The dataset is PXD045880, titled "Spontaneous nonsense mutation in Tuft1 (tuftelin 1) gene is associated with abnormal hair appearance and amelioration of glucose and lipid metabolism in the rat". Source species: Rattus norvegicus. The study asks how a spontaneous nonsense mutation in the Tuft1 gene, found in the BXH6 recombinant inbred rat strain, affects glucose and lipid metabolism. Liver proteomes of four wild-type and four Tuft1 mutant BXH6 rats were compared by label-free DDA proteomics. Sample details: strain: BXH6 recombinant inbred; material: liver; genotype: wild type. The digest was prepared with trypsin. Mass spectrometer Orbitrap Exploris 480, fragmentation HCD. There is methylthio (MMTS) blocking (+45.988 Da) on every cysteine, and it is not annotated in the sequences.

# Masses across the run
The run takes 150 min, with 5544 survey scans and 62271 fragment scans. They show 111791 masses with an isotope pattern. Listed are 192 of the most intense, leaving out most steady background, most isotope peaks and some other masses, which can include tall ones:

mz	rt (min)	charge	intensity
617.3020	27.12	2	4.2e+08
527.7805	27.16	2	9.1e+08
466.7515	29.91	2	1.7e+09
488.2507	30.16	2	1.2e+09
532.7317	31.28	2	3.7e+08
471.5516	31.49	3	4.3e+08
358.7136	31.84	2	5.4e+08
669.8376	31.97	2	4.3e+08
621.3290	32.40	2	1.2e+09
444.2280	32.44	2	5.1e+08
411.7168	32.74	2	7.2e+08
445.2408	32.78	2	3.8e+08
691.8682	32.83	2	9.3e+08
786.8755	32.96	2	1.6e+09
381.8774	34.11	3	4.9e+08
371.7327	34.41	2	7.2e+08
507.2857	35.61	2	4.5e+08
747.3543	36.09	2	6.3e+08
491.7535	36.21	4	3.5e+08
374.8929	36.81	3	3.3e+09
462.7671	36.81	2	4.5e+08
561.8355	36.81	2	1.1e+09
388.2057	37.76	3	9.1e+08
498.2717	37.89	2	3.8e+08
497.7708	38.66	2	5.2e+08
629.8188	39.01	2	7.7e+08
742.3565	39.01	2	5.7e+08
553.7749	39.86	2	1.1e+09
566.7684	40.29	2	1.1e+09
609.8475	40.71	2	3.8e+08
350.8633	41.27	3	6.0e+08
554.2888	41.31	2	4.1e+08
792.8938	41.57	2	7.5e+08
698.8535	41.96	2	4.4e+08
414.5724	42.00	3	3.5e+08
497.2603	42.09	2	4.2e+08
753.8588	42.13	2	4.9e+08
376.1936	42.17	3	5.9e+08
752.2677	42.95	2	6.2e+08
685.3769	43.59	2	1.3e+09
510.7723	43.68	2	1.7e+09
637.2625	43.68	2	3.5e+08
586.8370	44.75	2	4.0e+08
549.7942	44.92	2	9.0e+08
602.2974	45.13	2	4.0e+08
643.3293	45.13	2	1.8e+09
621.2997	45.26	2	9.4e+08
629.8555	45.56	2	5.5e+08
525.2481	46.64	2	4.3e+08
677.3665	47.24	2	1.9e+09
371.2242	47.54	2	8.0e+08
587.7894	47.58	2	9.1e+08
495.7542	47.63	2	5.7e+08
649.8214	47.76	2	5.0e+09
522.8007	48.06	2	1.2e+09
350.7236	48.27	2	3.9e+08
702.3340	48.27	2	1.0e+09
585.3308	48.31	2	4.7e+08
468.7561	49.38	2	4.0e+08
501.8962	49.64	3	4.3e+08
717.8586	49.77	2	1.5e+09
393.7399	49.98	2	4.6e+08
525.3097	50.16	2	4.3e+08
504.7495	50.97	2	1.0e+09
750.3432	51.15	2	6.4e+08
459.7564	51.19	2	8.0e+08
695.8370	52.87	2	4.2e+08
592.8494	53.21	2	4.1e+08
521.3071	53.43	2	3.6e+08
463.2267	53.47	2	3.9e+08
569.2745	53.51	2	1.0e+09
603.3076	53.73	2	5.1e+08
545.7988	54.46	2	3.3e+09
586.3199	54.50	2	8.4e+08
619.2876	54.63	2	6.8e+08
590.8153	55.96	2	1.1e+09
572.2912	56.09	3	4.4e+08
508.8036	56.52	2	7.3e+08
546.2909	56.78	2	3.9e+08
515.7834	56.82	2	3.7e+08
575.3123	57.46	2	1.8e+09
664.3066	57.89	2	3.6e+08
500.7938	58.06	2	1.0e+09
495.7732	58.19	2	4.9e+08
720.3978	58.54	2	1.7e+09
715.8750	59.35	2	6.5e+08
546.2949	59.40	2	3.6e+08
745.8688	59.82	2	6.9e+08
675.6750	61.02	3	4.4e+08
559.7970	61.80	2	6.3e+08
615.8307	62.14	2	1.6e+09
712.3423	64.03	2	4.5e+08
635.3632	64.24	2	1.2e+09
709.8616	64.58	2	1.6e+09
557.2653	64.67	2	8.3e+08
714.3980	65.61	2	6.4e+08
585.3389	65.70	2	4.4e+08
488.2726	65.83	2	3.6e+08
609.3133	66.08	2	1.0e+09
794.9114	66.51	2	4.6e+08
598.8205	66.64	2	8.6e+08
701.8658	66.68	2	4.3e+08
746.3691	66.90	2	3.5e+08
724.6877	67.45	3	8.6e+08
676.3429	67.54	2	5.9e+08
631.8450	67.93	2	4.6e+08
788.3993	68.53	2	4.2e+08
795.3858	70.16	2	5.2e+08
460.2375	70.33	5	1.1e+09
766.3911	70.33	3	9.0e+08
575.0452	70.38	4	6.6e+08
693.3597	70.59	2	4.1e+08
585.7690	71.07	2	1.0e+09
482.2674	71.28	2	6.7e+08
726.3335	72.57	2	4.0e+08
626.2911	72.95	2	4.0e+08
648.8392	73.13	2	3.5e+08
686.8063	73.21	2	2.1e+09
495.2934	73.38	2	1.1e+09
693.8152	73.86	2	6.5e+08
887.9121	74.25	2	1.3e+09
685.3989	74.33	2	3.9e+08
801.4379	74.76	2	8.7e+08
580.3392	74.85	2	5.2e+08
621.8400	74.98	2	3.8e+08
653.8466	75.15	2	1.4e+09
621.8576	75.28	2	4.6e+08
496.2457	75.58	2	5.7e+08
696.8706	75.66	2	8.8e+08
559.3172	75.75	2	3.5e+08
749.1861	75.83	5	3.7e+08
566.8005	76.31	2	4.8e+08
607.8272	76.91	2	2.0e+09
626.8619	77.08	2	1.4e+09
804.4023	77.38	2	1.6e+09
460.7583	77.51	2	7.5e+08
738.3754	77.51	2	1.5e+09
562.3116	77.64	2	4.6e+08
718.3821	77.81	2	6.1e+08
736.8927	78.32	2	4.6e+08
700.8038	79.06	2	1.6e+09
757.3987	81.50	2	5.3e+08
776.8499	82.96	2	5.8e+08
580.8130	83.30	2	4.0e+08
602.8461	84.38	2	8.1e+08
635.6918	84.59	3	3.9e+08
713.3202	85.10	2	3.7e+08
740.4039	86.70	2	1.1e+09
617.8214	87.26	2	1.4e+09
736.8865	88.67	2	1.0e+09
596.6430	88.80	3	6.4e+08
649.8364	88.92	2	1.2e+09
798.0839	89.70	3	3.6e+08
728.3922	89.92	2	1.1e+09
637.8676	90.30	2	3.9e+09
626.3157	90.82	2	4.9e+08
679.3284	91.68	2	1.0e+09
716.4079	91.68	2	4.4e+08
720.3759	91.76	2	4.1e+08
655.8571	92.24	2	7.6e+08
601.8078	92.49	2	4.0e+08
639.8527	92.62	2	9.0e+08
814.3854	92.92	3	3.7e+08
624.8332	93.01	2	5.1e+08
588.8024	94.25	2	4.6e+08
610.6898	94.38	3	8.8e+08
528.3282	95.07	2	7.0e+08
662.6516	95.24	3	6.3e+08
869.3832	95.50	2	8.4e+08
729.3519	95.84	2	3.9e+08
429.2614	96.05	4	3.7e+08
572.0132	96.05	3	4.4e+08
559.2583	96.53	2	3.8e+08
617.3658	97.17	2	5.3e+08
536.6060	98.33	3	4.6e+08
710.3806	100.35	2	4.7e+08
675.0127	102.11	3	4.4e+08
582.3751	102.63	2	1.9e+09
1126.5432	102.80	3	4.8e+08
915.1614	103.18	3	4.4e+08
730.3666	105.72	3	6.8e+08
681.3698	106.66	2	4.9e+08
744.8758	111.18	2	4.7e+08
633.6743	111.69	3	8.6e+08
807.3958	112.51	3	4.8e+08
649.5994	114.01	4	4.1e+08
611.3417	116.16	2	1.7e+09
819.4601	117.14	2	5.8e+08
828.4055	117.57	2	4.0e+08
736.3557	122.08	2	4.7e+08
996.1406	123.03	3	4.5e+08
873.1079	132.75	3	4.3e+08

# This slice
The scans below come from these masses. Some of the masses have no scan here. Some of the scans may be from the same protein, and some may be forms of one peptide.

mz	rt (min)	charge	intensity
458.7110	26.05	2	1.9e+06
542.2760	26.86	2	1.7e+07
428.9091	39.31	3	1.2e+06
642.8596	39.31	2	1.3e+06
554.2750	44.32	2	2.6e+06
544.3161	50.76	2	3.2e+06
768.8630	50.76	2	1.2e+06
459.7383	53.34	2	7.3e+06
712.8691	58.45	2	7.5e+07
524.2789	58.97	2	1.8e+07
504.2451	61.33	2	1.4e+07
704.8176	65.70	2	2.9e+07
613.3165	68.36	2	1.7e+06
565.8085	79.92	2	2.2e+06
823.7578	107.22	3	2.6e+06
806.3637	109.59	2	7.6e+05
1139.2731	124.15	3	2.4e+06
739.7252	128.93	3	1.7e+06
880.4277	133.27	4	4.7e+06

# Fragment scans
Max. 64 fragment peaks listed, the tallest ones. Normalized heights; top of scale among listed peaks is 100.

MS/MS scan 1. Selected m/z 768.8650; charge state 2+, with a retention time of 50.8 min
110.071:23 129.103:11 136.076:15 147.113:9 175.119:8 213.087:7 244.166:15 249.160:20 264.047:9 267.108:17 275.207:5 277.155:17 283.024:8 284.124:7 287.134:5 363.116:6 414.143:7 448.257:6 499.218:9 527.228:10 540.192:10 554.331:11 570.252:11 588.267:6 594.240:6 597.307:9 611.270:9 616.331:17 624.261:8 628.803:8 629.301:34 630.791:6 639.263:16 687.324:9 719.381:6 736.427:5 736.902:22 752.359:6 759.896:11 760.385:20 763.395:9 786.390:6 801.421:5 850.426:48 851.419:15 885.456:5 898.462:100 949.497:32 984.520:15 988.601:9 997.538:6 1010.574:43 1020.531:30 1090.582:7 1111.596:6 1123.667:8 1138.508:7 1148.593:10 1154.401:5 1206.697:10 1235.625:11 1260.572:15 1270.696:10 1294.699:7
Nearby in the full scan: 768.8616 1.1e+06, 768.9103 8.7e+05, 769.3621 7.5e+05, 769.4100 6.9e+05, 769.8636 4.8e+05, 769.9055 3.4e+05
Shortlist:
1. YLCNVPGQPEDKK, confident, 99%
From: Long-chain fatty acid transport protein 5 (Slc27a5, Q9ES38)
Annotated peaks: 129.103 -> y1-H2O, 136.076 -> imm(Y), 147.113 -> y1, 249.160 -> a2, 275.207 -> y2, 277.155 -> b2, 363.116 -> int CNV, 540.192 -> b4, 611.270 -> a5, 616.331 -> y5, 624.261 -> int PGQPED, 630.791 -> y11^2, 639.263 -> b5, 687.324 -> y12^2, 801.421 -> y7, 898.462 -> y8, 997.538 -> y9, 1260.572 -> y11
Another precursor seems to contribute: ETASQAVSSEVSSVR [z=2] - 175.119 -> y1, 588.267 -> b6, 763.395 -> y7, 850.426 -> y8, 949.497 -> y9, 1020.531 -> y10, 1148.593 -> y11, 1235.625 -> y12

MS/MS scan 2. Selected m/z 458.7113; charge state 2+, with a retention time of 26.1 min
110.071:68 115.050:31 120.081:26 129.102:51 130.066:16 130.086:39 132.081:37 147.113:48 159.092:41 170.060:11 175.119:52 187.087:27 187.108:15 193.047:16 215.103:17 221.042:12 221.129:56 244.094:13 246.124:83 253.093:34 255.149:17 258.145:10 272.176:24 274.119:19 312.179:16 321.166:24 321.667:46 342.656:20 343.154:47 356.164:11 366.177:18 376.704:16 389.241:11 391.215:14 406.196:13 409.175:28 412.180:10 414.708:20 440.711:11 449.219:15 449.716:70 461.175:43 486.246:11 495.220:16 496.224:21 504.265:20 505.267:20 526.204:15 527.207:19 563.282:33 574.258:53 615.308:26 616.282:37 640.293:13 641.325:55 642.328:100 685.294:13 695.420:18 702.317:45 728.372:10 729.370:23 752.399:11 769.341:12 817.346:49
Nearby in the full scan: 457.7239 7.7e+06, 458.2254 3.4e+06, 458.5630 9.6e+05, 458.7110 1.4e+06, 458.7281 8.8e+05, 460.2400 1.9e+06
Shortlist:
1. VDQICHR, confident, 99%
From: SUMO-activating enzyme subunit 1 (Sae1, Q6AXQ0)
Annotated peaks: 110.071 -> imm(H), 175.119 -> y1, 187.108 -> a2, 215.103 -> b2, 312.179 -> y2, 409.175 -> y6^2, 461.175 -> y3, 574.258 -> y4, 685.294 -> y5-NH3, 702.317 -> y5, 817.346 -> y6

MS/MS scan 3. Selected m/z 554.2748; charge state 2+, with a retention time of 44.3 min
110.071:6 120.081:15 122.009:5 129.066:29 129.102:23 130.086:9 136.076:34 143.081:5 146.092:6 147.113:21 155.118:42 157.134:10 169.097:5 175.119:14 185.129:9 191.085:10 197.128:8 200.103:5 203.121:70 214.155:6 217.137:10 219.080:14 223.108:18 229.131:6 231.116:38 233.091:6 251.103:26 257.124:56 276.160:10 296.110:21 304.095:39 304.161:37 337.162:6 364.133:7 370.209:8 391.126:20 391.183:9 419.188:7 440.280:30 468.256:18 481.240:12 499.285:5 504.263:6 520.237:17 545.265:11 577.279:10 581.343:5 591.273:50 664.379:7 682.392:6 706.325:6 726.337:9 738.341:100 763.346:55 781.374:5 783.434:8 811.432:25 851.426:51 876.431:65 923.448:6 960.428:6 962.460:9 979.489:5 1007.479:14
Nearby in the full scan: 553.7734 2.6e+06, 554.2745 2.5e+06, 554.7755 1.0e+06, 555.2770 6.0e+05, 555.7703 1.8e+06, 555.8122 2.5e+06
Shortlist:
1. GAQLFATDER, confident, 99%
From: tRNA N6-adenosine threonylcarbamoyltransferase (Osgep, Q9WVS2)
Annotated peaks: 120.081 -> imm(F), 129.066 -> b2, 175.119 -> y1, 229.131 -> a3, 257.124 -> b3, 304.161 -> y2, 370.209 -> b4, 419.188 -> y3, 481.240 -> y8-H2O^2, 520.237 -> y4, 545.265 -> p-H2O^2, 591.273 -> y5, 738.341 -> y6, 851.426 -> y7, 962.460 -> y8-NH3, 979.489 -> y8
Another precursor seems to contribute: VMIGESVDEK [z=2] - 147.113 -> y1, 231.116 -> b2, 391.183 -> y3, 577.279 -> y5, 706.325 -> y6, 763.346 -> y7, 876.431 -> y8, 960.428 -> b9

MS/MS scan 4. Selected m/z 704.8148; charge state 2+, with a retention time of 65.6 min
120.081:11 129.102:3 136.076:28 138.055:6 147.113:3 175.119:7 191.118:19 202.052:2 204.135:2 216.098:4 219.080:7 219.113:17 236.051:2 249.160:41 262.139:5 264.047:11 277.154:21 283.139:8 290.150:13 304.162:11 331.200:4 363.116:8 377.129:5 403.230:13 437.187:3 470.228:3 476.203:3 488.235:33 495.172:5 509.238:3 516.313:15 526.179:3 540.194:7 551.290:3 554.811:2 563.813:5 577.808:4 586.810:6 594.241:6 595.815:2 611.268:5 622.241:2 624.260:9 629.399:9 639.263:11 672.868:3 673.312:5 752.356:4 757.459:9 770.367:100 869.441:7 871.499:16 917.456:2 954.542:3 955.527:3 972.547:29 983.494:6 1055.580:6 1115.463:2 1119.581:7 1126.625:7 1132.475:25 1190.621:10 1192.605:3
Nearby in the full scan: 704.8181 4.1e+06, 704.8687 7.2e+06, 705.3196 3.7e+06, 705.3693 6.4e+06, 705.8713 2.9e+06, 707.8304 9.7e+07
Against scan 1, this peptide measures about 128.10 Da lighter. Recurring here: that scan's b2, b4, b5 and y1. Moved by the same mass: that scan's y5 to 488.235 (y4 here), y7 to 673.312 (y6 here), y8 to 770.367 (y7 here), y9 to 869.441 (y8 here), y11 to 1132.475 (y10 here).
Shortlist:
1. YLCNVPGQPEDK, confident, 99%
From: Long-chain fatty acid transport protein 5 (Slc27a5, Q9ES38)
Annotated peaks: 129.102 -> y1-H2O, 136.076 -> imm(Y), 147.113 -> y1, 236.051 -> int CN-CO, 249.160 -> a2, 262.139 -> y2, 264.047 -> int CN, 277.154 -> b2, 283.139 -> int PGQ, 363.116 -> int CNV, 377.129 -> int LCN, 470.228 -> y4-H2O, 488.235 -> y4, 509.238 -> int PGQPE, 540.194 -> b4, 611.268 -> a5, 622.241 -> b5-NH3, 624.260 -> int PGQPED, 639.263 -> b5, 673.312 -> y6, 752.356 -> y7-H2O, 770.367 -> y7, 869.441 -> y8, 1132.475 -> y10
Another precursor seems to contribute: AFAM[Oxidation]TNQILVER [z=2] - 175.119 -> y1, 219.113 -> b2, 290.150 -> b3, 304.162 -> y2, 403.230 -> y3, 437.187 -> b4, 516.313 -> y4, 629.399 -> y5, 757.459 -> y6, 871.499 -> y7, 972.547 -> y8, 1119.581 -> y9, 1190.621 -> y10

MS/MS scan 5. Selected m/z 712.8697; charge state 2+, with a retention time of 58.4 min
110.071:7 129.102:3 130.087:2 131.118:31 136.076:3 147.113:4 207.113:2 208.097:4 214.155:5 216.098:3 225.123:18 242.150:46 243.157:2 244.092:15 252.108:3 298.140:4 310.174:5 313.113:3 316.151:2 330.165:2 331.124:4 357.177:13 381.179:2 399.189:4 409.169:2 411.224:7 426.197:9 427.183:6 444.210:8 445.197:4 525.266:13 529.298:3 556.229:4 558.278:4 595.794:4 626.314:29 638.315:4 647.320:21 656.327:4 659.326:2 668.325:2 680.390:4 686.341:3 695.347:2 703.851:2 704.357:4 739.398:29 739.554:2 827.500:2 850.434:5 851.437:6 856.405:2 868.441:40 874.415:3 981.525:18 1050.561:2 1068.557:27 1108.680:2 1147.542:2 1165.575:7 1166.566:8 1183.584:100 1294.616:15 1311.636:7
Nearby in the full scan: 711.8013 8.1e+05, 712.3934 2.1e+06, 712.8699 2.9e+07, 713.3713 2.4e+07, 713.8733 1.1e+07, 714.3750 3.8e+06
Shortlist:
1. IQDSLEITNTYK, confident, 99%
From: Long-chain fatty acid transport protein 5 (Slc27a5, Q9ES38)
Annotated peaks: 129.102 -> y1-H2O, 130.087 -> y1-NH3, 136.076 -> imm(Y), 147.113 -> y1, 214.155 -> a2, 216.098 -> int TN, 225.123 -> b2-NH3, 242.150 -> b2, 244.092 -> int QD, 298.140 -> int DSL-H2O, 310.174 -> y2, 313.113 -> int QDS-H2O, 316.151 -> int DSL, 330.165 -> int SLE, 331.124 -> int QDS, 357.177 -> b3, 411.224 -> y3, 426.197 -> b4-H2O, 427.183 -> b4-NH3, 444.210 -> b4, 525.266 -> y4, 626.314 -> y5, 647.320 -> y11-H2O^2, 656.327 -> y11^2, 668.325 -> b6-H2O, 686.341 -> b6, 704.357 -> p-NH3^2, 739.398 -> y6, 850.434 -> y7-H2O, 868.441 -> y7, 981.525 -> y8, 1068.557 -> y9, 1165.575 -> y10-H2O, 1166.566 -> y10-NH3, 1183.584 -> y10, 1294.616 -> y11-NH3, 1311.636 -> y11

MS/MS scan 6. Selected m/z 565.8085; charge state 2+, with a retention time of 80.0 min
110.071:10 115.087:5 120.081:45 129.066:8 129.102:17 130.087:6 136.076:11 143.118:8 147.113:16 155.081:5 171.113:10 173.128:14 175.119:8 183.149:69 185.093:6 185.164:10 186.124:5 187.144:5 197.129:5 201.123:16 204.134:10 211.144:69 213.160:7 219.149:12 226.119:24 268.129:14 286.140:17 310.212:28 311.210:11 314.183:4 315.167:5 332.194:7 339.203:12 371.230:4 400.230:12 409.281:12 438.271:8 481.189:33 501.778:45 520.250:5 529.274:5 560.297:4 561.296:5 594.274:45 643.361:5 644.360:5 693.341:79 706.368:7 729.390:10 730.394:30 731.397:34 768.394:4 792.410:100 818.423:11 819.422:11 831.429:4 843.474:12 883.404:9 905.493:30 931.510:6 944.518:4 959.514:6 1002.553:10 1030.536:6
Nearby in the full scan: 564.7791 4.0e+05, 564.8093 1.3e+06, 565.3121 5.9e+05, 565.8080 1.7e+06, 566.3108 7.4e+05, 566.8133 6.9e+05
Shortlist:
1. GAPLVVICQGK, confident, 99%
From: Dihydropyrimidinase-related protein 3 (Dpysl3, Q62952)
Annotated peaks: 129.066 -> b2, 129.102 -> y1-H2O, 130.087 -> y1-NH3, 147.113 -> y1, 183.149 -> int PL-CO, 185.164 -> int LV-CO, 186.124 -> y2-H2O, 204.134 -> y2, 211.144 -> int PL, 213.160 -> int LV, 226.119 -> b3, 310.212 -> int PLV, 311.210 -> a4, 314.183 -> y3-H2O, 315.167 -> y3-NH3, 332.194 -> y3, 339.203 -> b4, 409.281 -> int PLVV, 438.271 -> b5, 481.189 -> y4, 501.778 -> y9^2, 594.274 -> y5, 693.341 -> y6, 792.410 -> y7, 905.493 -> y8, 1002.553 -> y9

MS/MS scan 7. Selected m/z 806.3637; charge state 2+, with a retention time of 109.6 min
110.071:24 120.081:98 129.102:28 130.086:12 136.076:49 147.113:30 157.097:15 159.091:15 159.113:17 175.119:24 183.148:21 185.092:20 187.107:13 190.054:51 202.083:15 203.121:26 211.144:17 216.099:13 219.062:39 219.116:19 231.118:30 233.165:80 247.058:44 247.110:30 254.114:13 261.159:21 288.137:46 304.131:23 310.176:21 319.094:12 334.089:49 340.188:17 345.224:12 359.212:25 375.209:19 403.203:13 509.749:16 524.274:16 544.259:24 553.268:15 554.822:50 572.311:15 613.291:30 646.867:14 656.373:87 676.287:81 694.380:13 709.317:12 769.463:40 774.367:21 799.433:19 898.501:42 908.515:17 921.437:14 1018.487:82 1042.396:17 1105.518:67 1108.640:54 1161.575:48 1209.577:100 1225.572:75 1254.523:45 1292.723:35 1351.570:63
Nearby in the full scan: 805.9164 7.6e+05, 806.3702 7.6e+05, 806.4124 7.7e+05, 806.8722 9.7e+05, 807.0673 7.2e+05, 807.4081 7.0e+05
Shortlist:
1. FIPCSPFSDYVYK, confident, 99%
From: Dihydropyrimidinase-related protein 3 (Dpysl3, Q62952)
Annotated peaks: 120.081 -> imm(F), 129.102 -> y1-H2O, 130.086 -> y1-NH3, 136.076 -> imm(Y), 147.113 -> y1, 233.165 -> a2, 261.159 -> b2, 310.176 -> y2, 334.089 -> int PCS, 509.749 -> y8^2, 544.259 -> y9-H2O^2, 553.268 -> y9^2, 572.311 -> y4, 676.287 -> y11^2, 709.317 -> int PFSDYV, 774.367 -> y6, 921.437 -> y7, 1018.487 -> y8, 1105.518 -> y9, 1254.523 -> y10, 1351.570 -> y11

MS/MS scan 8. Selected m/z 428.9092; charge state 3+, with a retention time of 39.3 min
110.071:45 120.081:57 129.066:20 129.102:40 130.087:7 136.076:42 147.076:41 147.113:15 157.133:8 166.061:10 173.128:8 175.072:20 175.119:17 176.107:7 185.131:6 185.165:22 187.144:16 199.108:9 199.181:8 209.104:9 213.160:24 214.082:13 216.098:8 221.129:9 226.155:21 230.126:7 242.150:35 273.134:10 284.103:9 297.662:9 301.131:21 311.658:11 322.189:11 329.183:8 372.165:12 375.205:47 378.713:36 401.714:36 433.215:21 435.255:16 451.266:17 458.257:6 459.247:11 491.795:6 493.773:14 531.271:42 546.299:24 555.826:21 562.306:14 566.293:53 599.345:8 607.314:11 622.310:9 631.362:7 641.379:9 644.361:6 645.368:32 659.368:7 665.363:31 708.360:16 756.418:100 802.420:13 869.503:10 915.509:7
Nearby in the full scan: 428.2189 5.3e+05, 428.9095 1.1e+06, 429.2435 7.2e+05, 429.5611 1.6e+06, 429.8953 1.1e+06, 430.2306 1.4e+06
Shortlist:
1. SSGALLPKPQMR, confident, 99%
From: Cytochrome c oxidase subunit 6C-2 (Cox6c2, P11951)
Annotated peaks: 147.076 -> a2, 175.072 -> b2, 175.119 -> y1, 214.082 -> b3-H2O, 216.098 -> int SGA, 242.150 -> int GAL, 329.183 -> int SGAL, 378.713 -> y6^2, 435.255 -> y7^2, 491.795 -> y8^2, 531.271 -> y4, 555.826 -> y10^2, 599.345 -> y11^2, 659.368 -> y5, 756.418 -> y6, 869.503 -> y7
Another precursor seems to contribute: YHAIHVDIYR [z=3] - 301.131 -> b2, 372.165 -> b3, 451.266 -> y3, 566.293 -> y4, 622.310 -> b5, 665.363 -> y5, 802.420 -> y6, 915.509 -> y7

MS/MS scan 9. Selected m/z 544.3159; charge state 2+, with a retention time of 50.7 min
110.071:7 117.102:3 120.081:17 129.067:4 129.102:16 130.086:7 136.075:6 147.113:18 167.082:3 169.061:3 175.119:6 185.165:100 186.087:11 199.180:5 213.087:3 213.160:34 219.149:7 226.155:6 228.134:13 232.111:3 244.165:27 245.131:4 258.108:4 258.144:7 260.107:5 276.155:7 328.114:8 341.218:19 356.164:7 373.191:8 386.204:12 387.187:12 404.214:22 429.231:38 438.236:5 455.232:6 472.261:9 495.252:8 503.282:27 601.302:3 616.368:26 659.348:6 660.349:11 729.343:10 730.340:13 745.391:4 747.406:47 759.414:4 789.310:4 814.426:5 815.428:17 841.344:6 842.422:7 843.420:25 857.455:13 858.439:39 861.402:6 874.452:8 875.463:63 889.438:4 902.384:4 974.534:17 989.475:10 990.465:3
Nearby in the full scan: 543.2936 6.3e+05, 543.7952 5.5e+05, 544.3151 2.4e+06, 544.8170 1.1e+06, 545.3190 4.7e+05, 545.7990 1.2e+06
Shortlist:
1. IVQMLVQEK, confident, 99%
From: NADPH-dependent 3-keto-steroid reductase Hsd3b5 (Hsd3b5, P27364)
Annotated peaks: 129.102 -> y1-H2O, 130.086 -> y1-NH3, 147.113 -> y1, 185.165 -> a2, 213.160 -> b2, 228.134 -> int VQ, 232.111 -> int QM-CO, 245.131 -> int ML, 258.108 -> int QE, 258.144 -> y2-H2O, 260.107 -> int QM, 276.155 -> y2, 341.218 -> b3, 373.191 -> int QML, 386.204 -> y3-H2O, 387.187 -> y3-NH3, 404.214 -> y3, 429.231 -> y7-H2O^2, 438.236 -> y7^2, 455.232 -> b4-NH3, 472.261 -> b4, 503.282 -> y4, 616.368 -> y5, 747.406 -> y6, 857.455 -> y7-H2O, 858.439 -> y7-NH3, 875.463 -> y7, 974.534 -> y8

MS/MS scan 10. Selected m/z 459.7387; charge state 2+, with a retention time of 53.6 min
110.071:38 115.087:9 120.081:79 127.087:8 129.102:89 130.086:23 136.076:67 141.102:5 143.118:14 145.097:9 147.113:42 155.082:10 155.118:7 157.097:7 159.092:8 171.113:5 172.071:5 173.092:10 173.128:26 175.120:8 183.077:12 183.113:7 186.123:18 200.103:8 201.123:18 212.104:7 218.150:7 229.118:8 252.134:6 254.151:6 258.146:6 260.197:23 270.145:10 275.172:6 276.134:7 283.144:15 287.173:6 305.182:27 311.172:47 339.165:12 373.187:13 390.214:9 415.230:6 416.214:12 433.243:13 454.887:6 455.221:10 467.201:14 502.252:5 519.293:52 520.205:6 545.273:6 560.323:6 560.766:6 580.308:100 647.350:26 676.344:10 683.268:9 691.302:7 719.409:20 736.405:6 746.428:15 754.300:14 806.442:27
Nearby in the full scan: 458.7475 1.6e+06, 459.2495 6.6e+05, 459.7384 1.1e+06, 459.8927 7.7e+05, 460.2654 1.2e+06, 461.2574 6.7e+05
Shortlist:
1. [Gln->pyro-Glu]-QAGVFQSAK, confident, 99%
From: Cytochrome c oxidase subunit 6C-2 (Cox6c2, P11951)
Annotated peaks: 120.081 -> imm(F), 129.102 -> y1-H2O, 130.086 -> y1-NH3, 147.113 -> y1, 155.082 -> a2, 183.077 -> b2, 201.123 -> y2-NH3, 212.104 -> a3, 218.150 -> y2, 287.173 -> y3-H2O, 305.182 -> y3, 311.172 -> a4, 339.165 -> b4, 415.230 -> y4-H2O, 416.214 -> y4-NH3, 433.243 -> y4, 580.308 -> y5, 736.405 -> y7

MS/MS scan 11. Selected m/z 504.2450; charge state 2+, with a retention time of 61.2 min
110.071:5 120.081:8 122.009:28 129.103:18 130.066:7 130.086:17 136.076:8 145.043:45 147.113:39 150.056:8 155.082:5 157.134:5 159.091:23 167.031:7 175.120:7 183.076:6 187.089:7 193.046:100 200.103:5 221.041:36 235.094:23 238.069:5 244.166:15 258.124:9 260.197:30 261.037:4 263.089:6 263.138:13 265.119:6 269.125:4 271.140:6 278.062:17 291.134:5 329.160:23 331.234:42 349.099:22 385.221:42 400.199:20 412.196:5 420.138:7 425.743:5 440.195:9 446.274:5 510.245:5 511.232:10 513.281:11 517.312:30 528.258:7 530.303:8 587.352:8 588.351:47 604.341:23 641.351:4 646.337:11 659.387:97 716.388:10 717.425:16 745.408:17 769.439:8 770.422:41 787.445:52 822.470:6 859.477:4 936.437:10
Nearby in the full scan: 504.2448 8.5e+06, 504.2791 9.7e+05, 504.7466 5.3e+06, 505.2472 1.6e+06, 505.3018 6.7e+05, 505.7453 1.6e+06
Shortlist:
1. ACQAAWALK, confident, 99%
From: Long-chain fatty acid transport protein 5 (Slc27a5, Q9ES38)
Annotated peaks: 129.103 -> y1-H2O, 130.086 -> y1-NH3, 147.113 -> y1, 159.091 -> imm(W), 193.046 -> a2, 200.103 -> int QA, 221.041 -> b2, 258.124 -> int AW, 260.197 -> y2, 271.140 -> int QAA, 278.062 -> int CQ, 329.160 -> int AAW, 331.234 -> y3, 349.099 -> b3, 400.199 -> int AAWA, 420.138 -> b4, 517.312 -> y4, 588.351 -> y5, 659.387 -> y6, 770.422 -> y7-NH3, 787.445 -> y7, 936.437 -> y8

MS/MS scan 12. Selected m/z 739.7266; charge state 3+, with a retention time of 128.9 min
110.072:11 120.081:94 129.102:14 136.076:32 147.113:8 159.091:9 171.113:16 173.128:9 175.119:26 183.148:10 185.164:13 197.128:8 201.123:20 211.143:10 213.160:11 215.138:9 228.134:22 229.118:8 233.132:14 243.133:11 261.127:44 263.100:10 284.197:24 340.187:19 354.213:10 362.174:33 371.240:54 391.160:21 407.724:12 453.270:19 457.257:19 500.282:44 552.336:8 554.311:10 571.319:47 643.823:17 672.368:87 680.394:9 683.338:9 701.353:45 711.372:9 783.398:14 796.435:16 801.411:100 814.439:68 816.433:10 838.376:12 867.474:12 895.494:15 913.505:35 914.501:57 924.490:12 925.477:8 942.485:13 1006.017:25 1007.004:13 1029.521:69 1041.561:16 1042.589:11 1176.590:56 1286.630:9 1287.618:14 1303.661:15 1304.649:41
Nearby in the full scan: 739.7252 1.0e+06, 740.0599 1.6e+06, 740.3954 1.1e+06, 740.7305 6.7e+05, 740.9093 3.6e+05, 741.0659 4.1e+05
Shortlist:
1. M[Oxidation]LTPLELVQFDIETAEPVR, confident, 99%
From: Long-chain fatty acid transport protein 5 (Slc27a5, Q9ES38)
Annotated peaks: 120.081 -> imm(F), 175.119 -> y1, 183.148 -> int PL-CO, 185.164 -> int LV-CO, 197.128 -> b2-CH4SO, 201.123 -> int DI-CO, 211.143 -> int PL, 213.160 -> int LV, 215.138 -> int LT, 228.134 -> int VQ, 229.118 -> int DI, 233.132 -> a2, 243.133 -> int LE, 261.127 -> b2, 263.100 -> int FD, 340.187 -> int PLE, 354.213 -> y3-NH3, 362.174 -> b3, 371.240 -> y3, 391.160 -> int QFD, 453.270 -> int PLEL, 500.282 -> y4, 552.336 -> int PLELV, 571.319 -> y5, 643.823 -> y11-H2O^2, 672.368 -> y6, 680.394 -> int PLELVQ, 683.338 -> b6-H2O, 701.353 -> b6, 783.398 -> y7-H2O, 801.411 -> y7, 814.439 -> b7, 895.494 -> b8-H2O, 913.505 -> b8, 914.501 -> y8, 1029.521 -> y9, 1041.561 -> b9, 1176.590 -> y10, 1286.630 -> b11-NH3, 1287.618 -> y11-NH3, 1303.661 -> b11, 1304.649 -> y11

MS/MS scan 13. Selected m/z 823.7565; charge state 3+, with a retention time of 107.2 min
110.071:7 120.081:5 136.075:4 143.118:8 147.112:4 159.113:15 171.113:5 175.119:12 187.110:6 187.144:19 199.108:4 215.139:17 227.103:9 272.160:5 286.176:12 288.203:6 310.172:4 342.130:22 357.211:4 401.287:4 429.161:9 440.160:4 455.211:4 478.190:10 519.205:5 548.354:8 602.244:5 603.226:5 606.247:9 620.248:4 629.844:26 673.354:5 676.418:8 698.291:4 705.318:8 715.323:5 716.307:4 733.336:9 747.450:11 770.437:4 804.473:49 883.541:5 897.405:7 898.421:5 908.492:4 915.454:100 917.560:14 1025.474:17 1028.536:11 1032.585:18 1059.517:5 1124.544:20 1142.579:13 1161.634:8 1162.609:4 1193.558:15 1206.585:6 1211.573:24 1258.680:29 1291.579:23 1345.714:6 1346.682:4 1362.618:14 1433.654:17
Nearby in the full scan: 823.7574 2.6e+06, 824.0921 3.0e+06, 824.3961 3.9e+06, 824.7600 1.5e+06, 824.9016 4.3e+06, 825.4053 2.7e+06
Shortlist:
1. GLTMLDHEQVSPEDLGAQFLIR, confident, 99%
From: SUMO-activating enzyme subunit 1 (Sae1, Q6AXQ0)
Annotated peaks: 110.071 -> imm(H), 120.081 -> imm(F), 143.118 -> a2, 159.113 -> int VS-CO, 171.113 -> b2, 175.119 -> y1, 187.110 -> int VS, 187.144 -> int LT-CO, 199.108 -> int PE-CO, 215.139 -> int LT, 227.103 -> int PE, 272.160 -> b3, 288.203 -> y2, 342.130 -> int PED, 401.287 -> y3, 429.161 -> int SPED, 455.211 -> int PEDL, 548.354 -> y4, 629.844 -> y11^2, 673.354 -> y12^2, 676.418 -> y5, 747.450 -> y6, 804.473 -> y7, 897.405 -> b8, 917.560 -> y8, 1025.474 -> b9, 1032.585 -> y9, 1124.544 -> b10, 1161.634 -> y10, 1193.558 -> b11-H2O, 1211.573 -> b11, 1258.680 -> y11, 1345.714 -> y12

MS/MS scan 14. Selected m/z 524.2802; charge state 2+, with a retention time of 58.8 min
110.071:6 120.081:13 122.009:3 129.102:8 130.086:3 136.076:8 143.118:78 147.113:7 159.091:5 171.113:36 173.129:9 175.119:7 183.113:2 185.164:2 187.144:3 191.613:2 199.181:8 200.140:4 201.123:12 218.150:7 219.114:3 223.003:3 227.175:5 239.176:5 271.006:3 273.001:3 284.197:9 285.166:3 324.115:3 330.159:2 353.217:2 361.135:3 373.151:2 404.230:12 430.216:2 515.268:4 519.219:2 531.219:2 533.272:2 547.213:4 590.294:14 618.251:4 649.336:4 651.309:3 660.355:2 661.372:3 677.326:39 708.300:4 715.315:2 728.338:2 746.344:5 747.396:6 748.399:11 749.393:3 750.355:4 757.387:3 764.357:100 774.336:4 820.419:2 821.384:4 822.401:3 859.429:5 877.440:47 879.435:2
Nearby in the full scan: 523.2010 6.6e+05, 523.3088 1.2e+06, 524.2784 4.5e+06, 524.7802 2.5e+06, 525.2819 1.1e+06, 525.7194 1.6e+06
Shortlist:
1. GLLSSGEWAK, confident, 99%
From: Malonyl-CoA decarboxylase, mitochondrial (Mlycd, Q920F5)
Annotated peaks: 129.102 -> y1-H2O, 130.086 -> y1-NH3, 143.118 -> a2, 147.113 -> y1, 159.091 -> imm(W), 171.113 -> b2, 199.181 -> int LL-CO, 200.140 -> y2-H2O, 201.123 -> y2-NH3, 218.150 -> y2, 227.175 -> int LL, 284.197 -> b3, 330.159 -> y6-H2O^2, 353.217 -> b4-H2O, 361.135 -> int SSGE, 373.151 -> int GEW, 404.230 -> y3, 430.216 -> y8-H2O^2, 515.268 -> p-H2O^2, 533.272 -> y4, 590.294 -> y5, 677.326 -> y6, 746.344 -> y7-H2O, 764.357 -> y7, 859.429 -> y8-H2O, 877.440 -> y8

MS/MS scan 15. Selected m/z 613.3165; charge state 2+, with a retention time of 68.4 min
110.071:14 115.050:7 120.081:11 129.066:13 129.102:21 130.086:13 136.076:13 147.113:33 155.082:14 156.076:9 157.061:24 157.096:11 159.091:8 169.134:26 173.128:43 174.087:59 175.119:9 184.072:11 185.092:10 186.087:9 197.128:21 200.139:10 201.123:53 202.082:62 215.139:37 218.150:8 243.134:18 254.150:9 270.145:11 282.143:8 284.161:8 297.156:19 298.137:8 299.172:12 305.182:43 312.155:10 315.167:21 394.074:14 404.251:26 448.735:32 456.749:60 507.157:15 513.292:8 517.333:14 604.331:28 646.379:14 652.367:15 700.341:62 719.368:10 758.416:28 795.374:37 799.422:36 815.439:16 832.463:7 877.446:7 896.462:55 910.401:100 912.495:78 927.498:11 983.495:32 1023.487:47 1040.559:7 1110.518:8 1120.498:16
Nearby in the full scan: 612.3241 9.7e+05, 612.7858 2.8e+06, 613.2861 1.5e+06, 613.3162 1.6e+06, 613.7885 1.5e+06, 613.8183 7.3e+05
Shortlist:
1. ELSPVSFQYR, confident, 99%
From: RWD domain-containing protein 4 (Rwdd4, Q569B7)
Annotated peaks: 120.081 -> imm(F), 136.076 -> imm(Y), 175.119 -> y1, 215.139 -> a2, 243.134 -> b2, 284.161 -> int SPV, 312.155 -> b3-H2O, 448.735 -> y7^2, 700.341 -> y5, 896.462 -> y7, 983.495 -> y8
Another precursor seems to contribute: NSLDCEIVSAK [z=2] - 147.113 -> y1, 202.082 -> b2, 218.150 -> y2, 305.182 -> y3, 315.167 -> b3, 404.251 -> y4, 517.333 -> y5, 646.379 -> y6, 795.374 -> y7, 910.401 -> y8, 1023.487 -> y9, 1110.518 -> y10

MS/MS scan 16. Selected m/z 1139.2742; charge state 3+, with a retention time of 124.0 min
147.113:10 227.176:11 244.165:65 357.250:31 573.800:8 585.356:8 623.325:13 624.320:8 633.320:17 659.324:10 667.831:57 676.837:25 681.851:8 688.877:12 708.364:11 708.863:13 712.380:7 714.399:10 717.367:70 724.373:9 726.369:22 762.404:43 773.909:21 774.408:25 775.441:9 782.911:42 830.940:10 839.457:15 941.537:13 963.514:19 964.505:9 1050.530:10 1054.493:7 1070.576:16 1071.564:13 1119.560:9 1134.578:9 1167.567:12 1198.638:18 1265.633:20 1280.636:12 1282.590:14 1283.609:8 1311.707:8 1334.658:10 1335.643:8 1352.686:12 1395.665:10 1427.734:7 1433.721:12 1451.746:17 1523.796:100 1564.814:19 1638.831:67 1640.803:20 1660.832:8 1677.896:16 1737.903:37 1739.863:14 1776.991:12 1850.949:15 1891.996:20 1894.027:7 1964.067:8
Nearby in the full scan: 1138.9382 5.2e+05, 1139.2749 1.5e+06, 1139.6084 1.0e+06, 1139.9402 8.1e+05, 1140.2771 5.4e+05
Shortlist:
1. GMPLLHSVQSSGASVLIVDPDLQENLEEVLPK with an M+1 precursor, fairly confident, 90%
Annotated peaks: 147.113 -> y1, 227.176 -> int LL, 244.165 -> y2, 357.250 -> y3, 585.356 -> y5, 624.320 -> b13-H2O^2, 633.320 -> b13^2, 667.831 -> b14-H2O^2, 676.837 -> b14^2, 714.399 -> y6, 717.367 -> b15-H2O^2, 726.369 -> b15^2, 762.404 -> y13^2, 773.909 -> b16-H2O^2, 774.408 -> b16-NH3^2, 782.911 -> b16^2, 830.940 -> b17-NH3^2, 839.457 -> b17^2, 941.537 -> y8, 963.514 -> b9, 1050.530 -> b10, 1070.576 -> y9, 1119.560 -> b11-H2O, 1198.638 -> y10, 1265.633 -> b13, 1311.707 -> y11, 1334.658 -> b14-H2O, 1335.643 -> b14-NH3, 1352.686 -> b14, 1433.721 -> b15-H2O, 1451.746 -> b15, 1523.796 -> y13, 1564.814 -> b16, 1638.831 -> y14, 1677.896 -> b17, 1737.903 -> y15, 1776.991 -> b18, 1850.949 -> y16, 1891.996 -> b19, 1964.067 -> y17

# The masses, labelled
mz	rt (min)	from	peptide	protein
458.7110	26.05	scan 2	VDQICHR	Sae1
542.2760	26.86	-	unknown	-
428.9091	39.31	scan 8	SSGALLPKPQMR	Cox6c2
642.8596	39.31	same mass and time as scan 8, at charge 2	SSGALLPKPQMR	Cox6c2
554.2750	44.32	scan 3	GAQLFATDER	Osgep
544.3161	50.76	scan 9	IVQMLVQEK	Hsd3b5
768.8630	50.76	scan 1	YLCNVPGQPEDKK	Slc27a5
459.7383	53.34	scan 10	[Gln->pyro-Glu]-QAGVFQSAK	Cox6c2
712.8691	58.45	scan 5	IQDSLEITNTYK	Slc27a5
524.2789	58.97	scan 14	GLLSSGEWAK	Mlycd
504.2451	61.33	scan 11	ACQAAWALK	Slc27a5
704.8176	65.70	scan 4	YLCNVPGQPEDK	Slc27a5
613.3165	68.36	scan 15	ELSPVSFQYR	Rwdd4
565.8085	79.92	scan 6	GAPLVVICQGK	Dpysl3
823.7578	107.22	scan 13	GLTMLDHEQVSPEDLGAQFLIR	Sae1
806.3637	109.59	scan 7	FIPCSPFSDYVYK	Dpysl3
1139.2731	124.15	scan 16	GMPLLHSVQSSGASVLIVDPDLQENLEEVLPK with an M+1 precursor	-
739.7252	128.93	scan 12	M[Oxidation]LTPLELVQFDIETAEPVR	Slc27a5
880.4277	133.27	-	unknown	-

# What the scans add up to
- Scans 1, 4, 5, 11 and 12: 5 peptides of Long-chain fatty acid transport protein 5 (Slc27a5, Q9ES38). These scans cover residues 152-160, 388-400, 460-478 and 631-642 of its 690 residues.
- Scans 2 and 13: 2 peptides of SUMO-activating enzyme subunit 1 (Sae1, Q6AXQ0). These scans cover residues 65-86 and 145-151 of its 349 residues.
- Scans 6 and 7: 2 peptides of Dihydropyrimidinase-related protein 3 (Dpysl3, Q62952). These scans cover residues 441-451 and 468-480 of its 570 residues.
- Scans 8 and 10: 2 peptides of Cytochrome c oxidase subunit 6C-2 (Cox6c2, P11951). These scans cover residues 2-13 and 68-76 of its 76 residues.